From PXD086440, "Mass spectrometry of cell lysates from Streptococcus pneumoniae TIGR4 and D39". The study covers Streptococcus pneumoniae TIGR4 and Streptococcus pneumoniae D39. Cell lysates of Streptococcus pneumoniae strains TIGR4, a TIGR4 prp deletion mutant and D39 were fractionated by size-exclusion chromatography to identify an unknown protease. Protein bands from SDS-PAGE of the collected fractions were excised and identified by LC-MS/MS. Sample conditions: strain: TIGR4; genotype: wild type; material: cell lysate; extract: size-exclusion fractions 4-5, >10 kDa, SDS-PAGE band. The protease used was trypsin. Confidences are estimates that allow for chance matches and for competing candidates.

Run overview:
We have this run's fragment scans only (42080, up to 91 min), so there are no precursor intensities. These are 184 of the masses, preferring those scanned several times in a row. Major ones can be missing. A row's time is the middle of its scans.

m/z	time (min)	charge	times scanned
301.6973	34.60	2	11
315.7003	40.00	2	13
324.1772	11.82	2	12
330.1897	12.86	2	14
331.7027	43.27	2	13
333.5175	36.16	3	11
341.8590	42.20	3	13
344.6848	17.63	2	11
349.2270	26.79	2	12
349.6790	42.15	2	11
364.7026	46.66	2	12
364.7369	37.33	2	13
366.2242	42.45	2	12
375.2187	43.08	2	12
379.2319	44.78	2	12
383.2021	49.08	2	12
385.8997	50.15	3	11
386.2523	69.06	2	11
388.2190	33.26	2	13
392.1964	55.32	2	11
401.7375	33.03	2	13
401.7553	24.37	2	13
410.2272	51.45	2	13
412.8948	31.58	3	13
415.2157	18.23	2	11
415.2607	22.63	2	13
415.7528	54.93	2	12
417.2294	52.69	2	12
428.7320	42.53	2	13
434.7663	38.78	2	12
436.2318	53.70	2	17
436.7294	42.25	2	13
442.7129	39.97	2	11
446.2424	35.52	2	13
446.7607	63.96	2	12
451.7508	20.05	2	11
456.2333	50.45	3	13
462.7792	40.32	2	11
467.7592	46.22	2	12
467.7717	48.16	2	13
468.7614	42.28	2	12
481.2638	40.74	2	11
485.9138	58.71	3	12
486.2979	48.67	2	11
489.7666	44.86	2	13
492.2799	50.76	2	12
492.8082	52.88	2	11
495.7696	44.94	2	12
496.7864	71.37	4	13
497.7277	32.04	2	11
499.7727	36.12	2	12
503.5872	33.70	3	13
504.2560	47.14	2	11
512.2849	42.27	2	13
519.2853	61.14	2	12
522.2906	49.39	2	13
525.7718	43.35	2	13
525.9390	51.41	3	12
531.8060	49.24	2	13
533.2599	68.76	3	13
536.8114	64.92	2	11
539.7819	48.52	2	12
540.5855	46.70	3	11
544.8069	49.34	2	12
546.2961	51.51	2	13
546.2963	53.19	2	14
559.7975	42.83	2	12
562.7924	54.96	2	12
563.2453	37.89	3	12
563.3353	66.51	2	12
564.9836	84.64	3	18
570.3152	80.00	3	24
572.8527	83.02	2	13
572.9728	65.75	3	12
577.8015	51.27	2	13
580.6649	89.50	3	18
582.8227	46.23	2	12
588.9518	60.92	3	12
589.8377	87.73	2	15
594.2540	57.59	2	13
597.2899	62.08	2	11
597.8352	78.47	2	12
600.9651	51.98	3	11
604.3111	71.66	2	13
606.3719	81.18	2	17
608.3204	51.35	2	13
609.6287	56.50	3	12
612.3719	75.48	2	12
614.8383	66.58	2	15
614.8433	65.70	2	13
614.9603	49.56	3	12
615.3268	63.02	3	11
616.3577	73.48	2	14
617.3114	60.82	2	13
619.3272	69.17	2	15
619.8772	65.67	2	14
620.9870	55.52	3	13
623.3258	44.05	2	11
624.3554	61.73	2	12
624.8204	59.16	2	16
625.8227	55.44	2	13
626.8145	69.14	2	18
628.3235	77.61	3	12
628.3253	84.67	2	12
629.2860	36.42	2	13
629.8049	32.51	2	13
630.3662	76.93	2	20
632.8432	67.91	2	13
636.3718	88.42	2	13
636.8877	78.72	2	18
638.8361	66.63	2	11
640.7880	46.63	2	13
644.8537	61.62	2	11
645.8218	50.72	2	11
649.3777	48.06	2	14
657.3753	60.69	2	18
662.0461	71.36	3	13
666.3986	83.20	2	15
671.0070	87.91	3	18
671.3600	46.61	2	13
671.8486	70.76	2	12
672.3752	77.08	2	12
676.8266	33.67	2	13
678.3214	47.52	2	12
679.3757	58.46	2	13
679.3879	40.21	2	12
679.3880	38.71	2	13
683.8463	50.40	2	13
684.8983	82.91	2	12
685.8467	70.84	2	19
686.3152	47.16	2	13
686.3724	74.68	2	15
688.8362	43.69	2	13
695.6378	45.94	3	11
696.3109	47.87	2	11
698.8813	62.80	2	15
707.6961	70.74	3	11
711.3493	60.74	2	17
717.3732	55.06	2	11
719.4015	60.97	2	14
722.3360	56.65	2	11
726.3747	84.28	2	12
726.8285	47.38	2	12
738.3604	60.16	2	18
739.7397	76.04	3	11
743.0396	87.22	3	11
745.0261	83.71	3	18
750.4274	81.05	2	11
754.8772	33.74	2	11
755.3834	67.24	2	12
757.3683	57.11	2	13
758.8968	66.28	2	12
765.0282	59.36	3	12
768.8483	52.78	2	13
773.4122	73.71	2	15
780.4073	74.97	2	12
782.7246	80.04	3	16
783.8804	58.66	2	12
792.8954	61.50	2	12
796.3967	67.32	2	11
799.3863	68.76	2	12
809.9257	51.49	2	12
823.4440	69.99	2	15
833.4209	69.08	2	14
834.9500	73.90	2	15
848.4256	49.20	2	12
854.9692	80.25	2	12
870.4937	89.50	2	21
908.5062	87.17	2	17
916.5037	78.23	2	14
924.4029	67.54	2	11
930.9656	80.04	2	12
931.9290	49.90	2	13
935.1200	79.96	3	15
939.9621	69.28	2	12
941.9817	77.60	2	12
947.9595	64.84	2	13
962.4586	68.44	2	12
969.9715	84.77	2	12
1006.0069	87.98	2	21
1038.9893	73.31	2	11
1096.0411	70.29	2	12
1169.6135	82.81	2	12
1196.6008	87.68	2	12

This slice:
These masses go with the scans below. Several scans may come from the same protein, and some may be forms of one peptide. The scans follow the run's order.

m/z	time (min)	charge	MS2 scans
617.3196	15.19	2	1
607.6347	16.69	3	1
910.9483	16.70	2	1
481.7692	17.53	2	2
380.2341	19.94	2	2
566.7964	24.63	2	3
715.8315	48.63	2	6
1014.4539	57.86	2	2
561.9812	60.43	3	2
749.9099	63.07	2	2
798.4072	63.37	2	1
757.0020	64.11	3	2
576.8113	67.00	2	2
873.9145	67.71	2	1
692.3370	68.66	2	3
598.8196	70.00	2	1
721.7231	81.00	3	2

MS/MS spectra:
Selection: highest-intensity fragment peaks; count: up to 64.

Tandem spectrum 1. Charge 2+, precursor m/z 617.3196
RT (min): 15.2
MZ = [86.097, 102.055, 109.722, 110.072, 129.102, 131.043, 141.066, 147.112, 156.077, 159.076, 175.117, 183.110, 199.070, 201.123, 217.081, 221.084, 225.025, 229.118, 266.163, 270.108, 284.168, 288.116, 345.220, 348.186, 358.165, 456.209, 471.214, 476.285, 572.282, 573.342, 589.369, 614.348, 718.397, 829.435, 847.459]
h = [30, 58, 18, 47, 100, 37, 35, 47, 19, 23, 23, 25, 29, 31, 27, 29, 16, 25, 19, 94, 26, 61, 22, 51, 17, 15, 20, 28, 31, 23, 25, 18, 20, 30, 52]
Likeliest peptide: ASEVEEIKNSK
Certainty: very high
Protein: Zinc metalloprotease ZmpB (zmpB, Q9L7Q2)
What each peak is: 86.097 immonium L/I | 102.055 immonium E | 129.102 y1-H2O | 141.066 b2-H2O | 147.112 y1 | 159.076 b2 | 199.070 internal SE-H2O | 201.123 internal EV-CO | 217.081 internal SE | 229.118 internal EV | 270.108 b3-H2O | 288.116 b3 | 348.186 y3 | 476.285 y4 | 589.369 y5 | 718.397 y6 | 829.435 y7-H2O | 847.459 y7

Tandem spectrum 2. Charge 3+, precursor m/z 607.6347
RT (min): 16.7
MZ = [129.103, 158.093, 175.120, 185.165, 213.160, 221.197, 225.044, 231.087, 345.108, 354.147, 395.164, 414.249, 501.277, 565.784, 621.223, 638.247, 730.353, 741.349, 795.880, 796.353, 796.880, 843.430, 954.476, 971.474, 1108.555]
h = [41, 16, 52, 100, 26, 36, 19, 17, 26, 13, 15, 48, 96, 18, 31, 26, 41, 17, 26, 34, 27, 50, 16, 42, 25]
Likeliest peptide: LVQNEEHQLNDSPAAR
Certainty: very high
Protein: Zinc metalloprotease ZmpB (zmpB, Q9L7Q2)
What each peak is: 158.093 y1-NH3 | 175.120 y1 | 185.165 a2 | 213.160 b2 | 414.249 y4 | 501.277 y5 | 730.353 y7 | 795.880 y14-H2O^2+ | 796.353 y14-NH3^2+ | 843.430 y8 | 954.476 y9-NH3 | 971.474 y9 | 1108.555 y10

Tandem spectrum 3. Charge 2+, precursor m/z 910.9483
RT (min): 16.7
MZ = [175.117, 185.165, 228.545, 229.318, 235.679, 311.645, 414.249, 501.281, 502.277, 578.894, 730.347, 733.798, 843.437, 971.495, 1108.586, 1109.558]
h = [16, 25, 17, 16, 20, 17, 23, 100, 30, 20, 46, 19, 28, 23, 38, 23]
Same neutral mass as scan 2, in a different charge state and at about the same time. Shared peaks include that scan's y1, y4, y5, y7, y8 and y9.
Likeliest peptide: LVQNEEHQLNDSPAAR
Certainty: high
Protein: Zinc metalloprotease ZmpB (zmpB, Q9L7Q2)
What each peak is: 175.117 y1 | 185.165 a2 | 414.249 y4 | 501.281 y5 | 730.347 y7 | 843.437 y8 | 971.495 y9

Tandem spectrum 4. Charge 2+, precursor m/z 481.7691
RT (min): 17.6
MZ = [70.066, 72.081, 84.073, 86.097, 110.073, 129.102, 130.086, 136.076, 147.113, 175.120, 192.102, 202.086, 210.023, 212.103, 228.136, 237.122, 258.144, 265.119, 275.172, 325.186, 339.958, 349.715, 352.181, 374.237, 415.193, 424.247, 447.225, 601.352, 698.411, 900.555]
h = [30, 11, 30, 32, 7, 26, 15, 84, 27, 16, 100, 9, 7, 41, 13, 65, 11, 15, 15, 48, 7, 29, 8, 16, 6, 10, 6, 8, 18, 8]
Likeliest peptide: YTPNIVQK
Certainty: very high
Protein: Zinc metalloprotease ZmpB (zmpB, Q9L7Q2)
What each peak is: 70.066 immonium P | 72.081 immonium V | 86.097 immonium L/I | 129.102 y1-H2O | 130.086 y1-NH3 | 136.076 immonium Y | 147.113 y1 | 212.103 internal PN | 228.136 internal NI | 237.122 a2 | 258.144 y2-NH3 | 265.119 b2 | 275.172 y2 | 325.186 internal PNI | 349.715 y6^2+ | 374.237 y3 | 698.411 y6

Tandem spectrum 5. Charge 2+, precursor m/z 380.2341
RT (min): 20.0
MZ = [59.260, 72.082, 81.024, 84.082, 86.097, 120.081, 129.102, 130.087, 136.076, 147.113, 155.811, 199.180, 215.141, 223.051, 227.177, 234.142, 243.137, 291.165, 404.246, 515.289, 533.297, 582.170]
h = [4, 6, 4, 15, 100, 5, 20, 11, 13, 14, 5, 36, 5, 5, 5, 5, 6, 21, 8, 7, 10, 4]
Likeliest peptide: LIEIGSK
Certainty: very high
Protein: Zinc metalloprotease ZmpB (zmpB, Q9L7Q2)
What each peak is: 84.082 immonium K-NH3 | 86.097 immonium L/I | 129.102 y1-H2O | 130.087 y1-NH3 | 147.113 y1 | 199.180 a2 | 227.177 b2 | 234.142 y2 | 291.165 y3 | 404.246 y4 | 515.289 y5-H2O | 533.297 y5

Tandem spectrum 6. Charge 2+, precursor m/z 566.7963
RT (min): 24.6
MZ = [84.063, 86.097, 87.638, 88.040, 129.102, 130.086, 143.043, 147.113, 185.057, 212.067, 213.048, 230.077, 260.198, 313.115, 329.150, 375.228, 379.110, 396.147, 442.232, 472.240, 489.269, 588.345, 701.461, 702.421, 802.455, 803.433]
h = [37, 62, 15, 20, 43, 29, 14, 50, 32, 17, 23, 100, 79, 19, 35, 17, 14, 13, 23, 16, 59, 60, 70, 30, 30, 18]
Likeliest peptide: DNTTLVNDIK
Certainty: very high
Protein: Zinc metalloprotease ZmpB (zmpB, Q9L7Q2)
What each peak is: 86.097 immonium L/I | 88.040 a1 | 129.102 y1-H2O | 130.086 y1-NH3 | 147.113 y1 | 212.067 b2-H2O | 213.048 b2-NH3 | 230.077 b2 | 260.198 y2 | 313.115 b3-H2O | 375.228 y3 | 442.232 internal LVND | 472.240 y4-NH3 | 489.269 y4 | 588.345 y5 | 802.455 y7

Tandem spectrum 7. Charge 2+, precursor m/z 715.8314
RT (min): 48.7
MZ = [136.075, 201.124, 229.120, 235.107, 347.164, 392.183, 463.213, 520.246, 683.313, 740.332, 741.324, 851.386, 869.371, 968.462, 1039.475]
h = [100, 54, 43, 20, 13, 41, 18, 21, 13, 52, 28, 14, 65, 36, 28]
Likeliest peptide: DLYAVEGYSSGNR
Certainty: very high
Protein: Zinc metalloprotease ZmpB (zmpB, Q9L7Q2)
What each peak is: 136.075 immonium Y | 201.124 a2 | 229.120 b2 | 235.107 internal YA | 392.183 b3 | 463.213 b4 | 520.246 y5 | 683.313 y6 | 740.332 y7 | 869.371 y8 | 968.462 y9 | 1039.475 y10

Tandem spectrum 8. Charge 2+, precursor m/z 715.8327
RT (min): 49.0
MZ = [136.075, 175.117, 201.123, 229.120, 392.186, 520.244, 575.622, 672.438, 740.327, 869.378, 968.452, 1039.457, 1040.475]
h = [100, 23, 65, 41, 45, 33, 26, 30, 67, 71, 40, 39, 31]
Same precursor as scan 7 and at about the same time. Shared peaks include scan 7's b2, b3, y5, y7, y8 and y9.
Likeliest peptide: DLYAVEGYSSGNR
Certainty: very high
Protein: Zinc metalloprotease ZmpB (zmpB, Q9L7Q2)
What each peak is: 136.075 immonium Y | 175.117 y1 | 201.123 a2 | 229.120 b2 | 392.186 b3 | 520.244 y5 | 740.327 y7 | 869.378 y8 | 968.452 y9

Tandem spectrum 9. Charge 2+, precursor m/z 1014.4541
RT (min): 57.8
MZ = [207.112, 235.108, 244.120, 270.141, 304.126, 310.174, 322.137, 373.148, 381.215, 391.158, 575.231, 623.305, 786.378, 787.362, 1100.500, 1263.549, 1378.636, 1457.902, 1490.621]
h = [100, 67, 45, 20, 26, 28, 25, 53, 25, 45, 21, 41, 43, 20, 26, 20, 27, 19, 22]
Likeliest peptide: AYSSIQDYNAEYNQAYK
Certainty: very high
Protein: Zinc metalloprotease ZmpB (zmpB, Q9L7Q2)
What each peak is: 207.112 a2 | 235.108 b2 | 304.126 b3-H2O | 310.174 y2 | 322.137 b3 | 381.215 y3 | 391.158 b4-H2O | 623.305 y5 | 786.378 y6 | 1100.500 y9 | 1263.549 y10

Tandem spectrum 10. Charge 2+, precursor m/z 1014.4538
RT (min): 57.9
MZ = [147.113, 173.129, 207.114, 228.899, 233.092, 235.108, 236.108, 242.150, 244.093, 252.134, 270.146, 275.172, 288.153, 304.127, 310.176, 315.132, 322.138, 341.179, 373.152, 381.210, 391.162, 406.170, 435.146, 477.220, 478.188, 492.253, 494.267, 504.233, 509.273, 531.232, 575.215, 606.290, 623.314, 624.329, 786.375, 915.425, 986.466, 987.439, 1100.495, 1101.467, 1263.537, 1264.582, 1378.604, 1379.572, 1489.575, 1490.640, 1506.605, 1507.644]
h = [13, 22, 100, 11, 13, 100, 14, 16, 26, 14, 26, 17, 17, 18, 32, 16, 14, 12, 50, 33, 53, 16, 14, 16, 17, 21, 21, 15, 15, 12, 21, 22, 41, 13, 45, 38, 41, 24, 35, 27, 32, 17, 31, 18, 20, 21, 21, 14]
Same precursor as scan 9 and at about the same time. The peaks in common include scan 9's b2, b3, y2, y3, y5, y6 and y9.
Likeliest peptide: AYSSIQDYNAEYNQAYK
Certainty: very high
Protein: Zinc metalloprotease ZmpB (zmpB, Q9L7Q2)
What each peak is: 147.113 y1 | 207.114 a2 | 235.108 b2 | 242.150 internal IQ | 244.093 internal QD | 270.146 internal SSI-H2O | 288.153 internal SSI | 304.127 b3-H2O | 310.176 y2 | 315.132 internal NAE | 322.138 b3 | 381.210 y3 | 391.162 b4-H2O | 406.170 internal YNQ | 492.253 y4-NH3 | 509.273 y4 | 606.290 y5-NH3 | 623.314 y5 | 786.375 y6 | 915.425 y7 | 986.466 y8 | 1100.495 y9 | 1378.604 y11

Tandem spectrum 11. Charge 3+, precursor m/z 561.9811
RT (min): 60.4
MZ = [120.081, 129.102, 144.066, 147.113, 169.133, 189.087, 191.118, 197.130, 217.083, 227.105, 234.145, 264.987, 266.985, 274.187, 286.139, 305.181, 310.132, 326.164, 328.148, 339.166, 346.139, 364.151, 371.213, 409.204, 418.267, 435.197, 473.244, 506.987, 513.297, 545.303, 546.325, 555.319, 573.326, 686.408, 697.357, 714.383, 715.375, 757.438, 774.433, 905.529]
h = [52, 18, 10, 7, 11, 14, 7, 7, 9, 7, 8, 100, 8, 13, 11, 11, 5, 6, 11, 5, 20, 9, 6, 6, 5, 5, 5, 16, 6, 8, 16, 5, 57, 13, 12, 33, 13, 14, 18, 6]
Likeliest peptide: GKIDVSNPVEVGAIASK
Certainty: very high
Protein: Zinc metalloprotease ZmpB (zmpB, Q9L7Q2)
What each peak is: 129.102 y1-H2O | 147.113 y1 | 234.145 y2 | 305.181 y3 | 418.267 y4 | 513.297 b5 | 546.325 y6 | 697.357 b7-NH3 | 714.383 b7 | 774.433 y8

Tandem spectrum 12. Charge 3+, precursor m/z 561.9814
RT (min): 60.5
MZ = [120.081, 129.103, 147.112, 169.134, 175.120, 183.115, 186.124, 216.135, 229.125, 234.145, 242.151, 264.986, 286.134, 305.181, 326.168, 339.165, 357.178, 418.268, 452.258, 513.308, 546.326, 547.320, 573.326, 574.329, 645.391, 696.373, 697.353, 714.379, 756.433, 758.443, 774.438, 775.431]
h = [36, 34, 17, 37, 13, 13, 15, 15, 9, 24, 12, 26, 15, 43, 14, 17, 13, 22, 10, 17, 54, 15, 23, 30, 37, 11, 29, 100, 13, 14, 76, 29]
Same precursor as scan 11 and at about the same time. Recurring here: that scan's b5, b7, y1, y2, y3, y4, y6 and y8.
Likeliest peptide: GKIDVSNPVEVGAIASK
Certainty: very high
Protein: Zinc metalloprotease ZmpB (zmpB, Q9L7Q2)
What each peak is: 129.103 y1-H2O | 147.112 y1 | 186.124 b2 | 216.135 y2-H2O | 234.145 y2 | 242.151 internal GAI | 305.181 y3 | 326.168 internal PVE | 357.178 internal EVGA | 418.268 y4 | 513.308 b5 | 546.326 y6 | 645.391 y7 | 696.373 b7-H2O | 697.353 b7-NH3 | 714.379 b7 | 756.433 y8-H2O | 774.438 y8

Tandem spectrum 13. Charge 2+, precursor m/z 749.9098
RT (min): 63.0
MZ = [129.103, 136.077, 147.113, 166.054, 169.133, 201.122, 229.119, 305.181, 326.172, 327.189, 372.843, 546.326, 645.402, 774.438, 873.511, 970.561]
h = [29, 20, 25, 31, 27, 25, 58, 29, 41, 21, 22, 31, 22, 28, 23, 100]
Compared with scan 11, this peptide measures about 185.12 Da lighter. The peaks in common include scan 11's y1, y3, y6 and y8.
Likeliest peptide: IDVSNPVEVGAIASK
Certainty: very high
Protein: Zinc metalloprotease ZmpB (zmpB, Q9L7Q2)
What each peak is: 129.103 y1-H2O | 147.113 y1 | 201.122 a2 | 229.119 b2 | 305.181 y3 | 326.172 internal PVE | 546.326 y6 | 645.402 y7 | 774.438 y8 | 873.511 y9 | 970.561 y10

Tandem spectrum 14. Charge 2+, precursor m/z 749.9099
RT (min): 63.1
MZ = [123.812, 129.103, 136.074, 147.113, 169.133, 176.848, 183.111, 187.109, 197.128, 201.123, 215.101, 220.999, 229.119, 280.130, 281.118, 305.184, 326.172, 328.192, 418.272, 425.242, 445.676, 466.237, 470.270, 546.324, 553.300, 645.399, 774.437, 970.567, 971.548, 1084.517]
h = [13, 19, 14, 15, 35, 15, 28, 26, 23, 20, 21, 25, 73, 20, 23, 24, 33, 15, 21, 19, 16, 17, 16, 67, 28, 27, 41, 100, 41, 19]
The same precursor as scan 13 and at about the same time. Shared peaks include that scan's b2, y1, y3, y6, y7, y8 and y10.
Likeliest peptide: IDVSNPVEVGAIASK
Certainty: very high
Protein: Zinc metalloprotease ZmpB (zmpB, Q9L7Q2)
What each peak is: 129.103 y1-H2O | 147.113 y1 | 169.133 internal PV-CO | 187.109 internal VS | 197.128 internal PV | 201.123 a2 | 229.119 b2 | 305.184 y3 | 326.172 internal PVE | 328.192 b3 | 418.272 y4 | 425.242 internal PVEV | 546.324 y6 | 553.300 internal PVEVGA | 645.399 y7 | 774.437 y8 | 970.567 y10

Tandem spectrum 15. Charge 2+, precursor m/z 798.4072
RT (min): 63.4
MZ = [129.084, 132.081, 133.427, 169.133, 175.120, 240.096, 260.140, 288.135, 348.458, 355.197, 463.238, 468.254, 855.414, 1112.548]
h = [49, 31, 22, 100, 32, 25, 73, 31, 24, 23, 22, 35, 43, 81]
Likeliest peptide: TWPVGTVSNSVSYAK
Certainty: high
Protein: Zinc metalloprotease ZmpB (zmpB, Q9L7Q2)
What each peak is: 260.140 a2 | 288.135 b2 | 355.197 internal PVGT | 468.254 y4 | 855.414 y8 | 1112.548 y11

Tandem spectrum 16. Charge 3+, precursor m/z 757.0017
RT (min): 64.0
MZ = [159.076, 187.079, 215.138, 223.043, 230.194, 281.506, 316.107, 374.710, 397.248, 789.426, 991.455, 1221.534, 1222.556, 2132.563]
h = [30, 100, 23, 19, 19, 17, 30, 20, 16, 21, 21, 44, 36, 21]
Likeliest peptide: GEELFGSNDVDDSDYASAHIK
Certainty: low
Protein: Zinc metalloprotease ZmpB (zmpB, Q9L7Q2), if the peptide is right
What each peak is: 159.076 a2 | 397.248 y3 | 789.426 y7 | 1221.534 y11

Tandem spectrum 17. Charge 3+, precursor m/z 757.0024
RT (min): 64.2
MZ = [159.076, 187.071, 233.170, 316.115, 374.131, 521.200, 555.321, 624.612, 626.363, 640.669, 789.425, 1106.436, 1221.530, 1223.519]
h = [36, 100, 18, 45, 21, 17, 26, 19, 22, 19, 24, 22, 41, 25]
Likeliest peptide: GEELFGSNDVDDSDYASAHIK
Certainty: high
Protein: Zinc metalloprotease ZmpB (zmpB, Q9L7Q2)
What each peak is: 159.076 a2 | 187.071 b2 | 316.115 b3 | 374.131 internal GSND | 555.321 y5 | 626.363 y6 | 789.425 y7 | 1221.530 y11

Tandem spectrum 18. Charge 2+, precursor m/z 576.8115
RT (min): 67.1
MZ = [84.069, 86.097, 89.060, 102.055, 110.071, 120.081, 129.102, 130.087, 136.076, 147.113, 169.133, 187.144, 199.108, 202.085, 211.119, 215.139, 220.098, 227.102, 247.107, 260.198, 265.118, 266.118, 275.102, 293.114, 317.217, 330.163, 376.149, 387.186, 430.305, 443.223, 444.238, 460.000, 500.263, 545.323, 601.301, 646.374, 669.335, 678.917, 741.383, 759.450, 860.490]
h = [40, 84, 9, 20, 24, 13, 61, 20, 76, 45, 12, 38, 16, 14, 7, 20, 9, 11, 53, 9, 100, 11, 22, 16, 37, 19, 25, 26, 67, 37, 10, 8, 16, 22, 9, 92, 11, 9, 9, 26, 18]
Likeliest peptide: EYTITDLGIK
Certainty: very high
Protein: Zinc metalloprotease ZmpB (zmpB, Q9L7Q2)
What each peak is: 86.097 immonium L/I | 102.055 a1 | 129.102 y1-H2O | 130.087 y1-NH3 | 136.076 immonium Y | 147.113 y1 | 187.144 internal TI-CO | 215.139 internal TI | 260.198 y2 | 265.118 a2 | 275.102 b2-H2O | 293.114 b2 | 317.217 y3 | 330.163 internal ITD | 376.149 b3-H2O | 387.186 internal TDLG | 430.305 y4 | 545.323 y5 | 646.374 y6 | 759.450 y7

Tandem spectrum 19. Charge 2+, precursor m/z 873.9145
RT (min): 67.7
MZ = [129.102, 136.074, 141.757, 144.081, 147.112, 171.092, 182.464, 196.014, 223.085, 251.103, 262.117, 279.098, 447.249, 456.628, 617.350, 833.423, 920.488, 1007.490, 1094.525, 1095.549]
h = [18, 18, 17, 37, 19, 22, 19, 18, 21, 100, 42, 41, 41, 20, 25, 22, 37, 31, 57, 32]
Likeliest peptide: DYFNLSSSSEGLSNVK
Certainty: high
Protein: Zinc metalloprotease ZmpB (zmpB, Q9L7Q2)
What each peak is: 129.102 y1-H2O | 136.074 immonium Y | 147.112 y1 | 251.103 a2 | 262.117 internal FN | 279.098 b2 | 447.249 y4 | 617.350 y6 | 833.423 y8 | 1007.490 y10 | 1094.525 y11

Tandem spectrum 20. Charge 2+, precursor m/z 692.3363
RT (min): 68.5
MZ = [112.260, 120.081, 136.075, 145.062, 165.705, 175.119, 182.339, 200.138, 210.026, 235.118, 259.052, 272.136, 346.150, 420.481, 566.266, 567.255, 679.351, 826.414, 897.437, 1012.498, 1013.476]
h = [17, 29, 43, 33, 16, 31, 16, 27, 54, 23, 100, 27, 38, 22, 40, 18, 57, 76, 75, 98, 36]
Likeliest peptide: SGNLDAFLNYNR
Certainty: very high
Protein: Zinc metalloprotease ZmpB (zmpB, Q9L7Q2)
What each peak is: 120.081 immonium F | 136.075 immonium Y | 145.062 b2 | 175.119 y1 | 272.136 y2-NH3 | 566.266 y4 | 679.351 y5 | 826.414 y6 | 1012.498 y8

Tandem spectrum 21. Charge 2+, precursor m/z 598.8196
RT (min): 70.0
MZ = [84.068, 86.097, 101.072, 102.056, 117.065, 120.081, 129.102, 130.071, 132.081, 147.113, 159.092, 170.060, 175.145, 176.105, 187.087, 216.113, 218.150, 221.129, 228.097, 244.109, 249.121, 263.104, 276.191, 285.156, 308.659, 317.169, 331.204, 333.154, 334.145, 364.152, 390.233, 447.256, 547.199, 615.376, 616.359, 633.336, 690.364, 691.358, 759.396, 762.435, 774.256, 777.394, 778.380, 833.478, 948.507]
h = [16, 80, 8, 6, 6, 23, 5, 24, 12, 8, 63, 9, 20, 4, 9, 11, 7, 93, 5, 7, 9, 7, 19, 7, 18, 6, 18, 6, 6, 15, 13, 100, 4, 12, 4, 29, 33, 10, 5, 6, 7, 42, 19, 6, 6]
Likeliest peptide: TFDAFGQVLAK
Certainty: very high
Protein: Zinc metalloprotease ZmpB (zmpB, Q9L7Q2)
What each peak is: 86.097 immonium L/I | 101.072 immonium Q | 120.081 immonium F | 129.102 y1-H2O | 147.113 y1 | 218.150 y2 | 221.129 a2 | 249.121 b2 | 285.156 internal GQV | 333.154 internal FGQ | 364.152 b3 | 615.376 y6 | 762.435 y7 | 833.478 y8 | 948.507 y9

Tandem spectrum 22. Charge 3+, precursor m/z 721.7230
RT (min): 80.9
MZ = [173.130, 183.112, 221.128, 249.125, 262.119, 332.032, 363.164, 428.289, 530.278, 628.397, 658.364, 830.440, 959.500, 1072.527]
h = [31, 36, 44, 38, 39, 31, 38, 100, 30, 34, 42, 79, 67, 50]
Likeliest peptide: VTTFNITADKLESDLSPLAK
Certainty: low
Protein: Zinc metalloprotease ZmpB (zmpB, Q9L7Q2), if the peptide is right
What each peak is: 173.130 a2 | 183.112 b2-H2O | 221.128 internal TF-CO | 249.125 internal TF | 262.119 internal FN | 363.164 internal TFN | 428.289 y4 | 628.397 y6 | 658.364 y12^2+ | 830.440 b8-H2O | 959.500 y9

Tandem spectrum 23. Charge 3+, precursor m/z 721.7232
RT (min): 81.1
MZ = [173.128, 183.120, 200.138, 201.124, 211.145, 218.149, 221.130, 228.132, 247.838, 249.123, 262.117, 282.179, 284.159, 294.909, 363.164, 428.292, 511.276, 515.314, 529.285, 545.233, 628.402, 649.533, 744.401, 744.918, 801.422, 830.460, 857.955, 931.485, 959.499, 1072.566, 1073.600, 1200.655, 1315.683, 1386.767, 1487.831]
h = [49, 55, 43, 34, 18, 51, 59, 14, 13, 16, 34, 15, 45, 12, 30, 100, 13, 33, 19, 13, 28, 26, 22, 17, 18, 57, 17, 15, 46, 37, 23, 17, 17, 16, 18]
Likeliest peptide: VTTFNITADKLESDLSPLAK
Certainty: very high
Protein: Zinc metalloprotease ZmpB (zmpB, Q9L7Q2)
What each peak is: 173.128 a2 | 200.138 y2-H2O | 201.124 b2 | 211.145 internal PL | 218.149 y2 | 221.130 internal TF-CO | 228.132 internal NI | 249.123 internal TF | 262.117 internal FN | 282.179 internal PLA | 284.159 b3-H2O | 363.164 internal TFN | 428.292 y4 | 515.314 y5 | 628.402 y6 | 744.401 y14^2+ | 830.460 y8 | 857.955 y16^2+ | 931.485 y17^2+ | 959.499 y9 | 1315.683 b12-H2O | 1386.767 y13

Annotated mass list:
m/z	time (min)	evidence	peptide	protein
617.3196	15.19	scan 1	ASEVEEIKNSK	zmpB
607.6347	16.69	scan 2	LVQNEEHQLNDSPAAR	zmpB
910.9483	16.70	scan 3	LVQNEEHQLNDSPAAR	zmpB
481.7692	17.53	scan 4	YTPNIVQK	zmpB
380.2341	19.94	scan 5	LIEIGSK	zmpB
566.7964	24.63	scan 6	DNTTLVNDIK	zmpB
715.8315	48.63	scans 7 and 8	DLYAVEGYSSGNR	zmpB
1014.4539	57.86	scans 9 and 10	AYSSIQDYNAEYNQAYK	zmpB
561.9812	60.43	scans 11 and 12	GKIDVSNPVEVGAIASK	zmpB
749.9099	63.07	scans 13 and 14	IDVSNPVEVGAIASK	zmpB
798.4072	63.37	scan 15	TWPVGTVSNSVSYAK	zmpB
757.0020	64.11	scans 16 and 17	GEELFGSNDVDDSDYASAHIK	zmpB
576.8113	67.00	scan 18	EYTITDLGIK	zmpB
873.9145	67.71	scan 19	DYFNLSSSSEGLSNVK	zmpB
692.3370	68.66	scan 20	SGNLDAFLNYNR	zmpB
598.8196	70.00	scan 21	TFDAFGQVLAK	zmpB
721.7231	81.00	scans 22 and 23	VTTFNITADKLESDLSPLAK	zmpB

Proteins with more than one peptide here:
- Scans 1, 2, 3, 4, 5, 6, 7, 8, 9, 10, 11, 12, 13, 14, 15, 17, 18, 19, 20, 21 and 23: 16 peptides of Zinc metalloprotease ZmpB (zmpB, Q9L7Q2). These scans cover residues 962-993, 997-1030, 1050-1069, 1075-1091, 1154-1197, 1248-1263, 1318-1324, 1333-1343, 1347-1358 and 1385-1395 of its 1906 residues. Scans 16 and 22 may belong here too.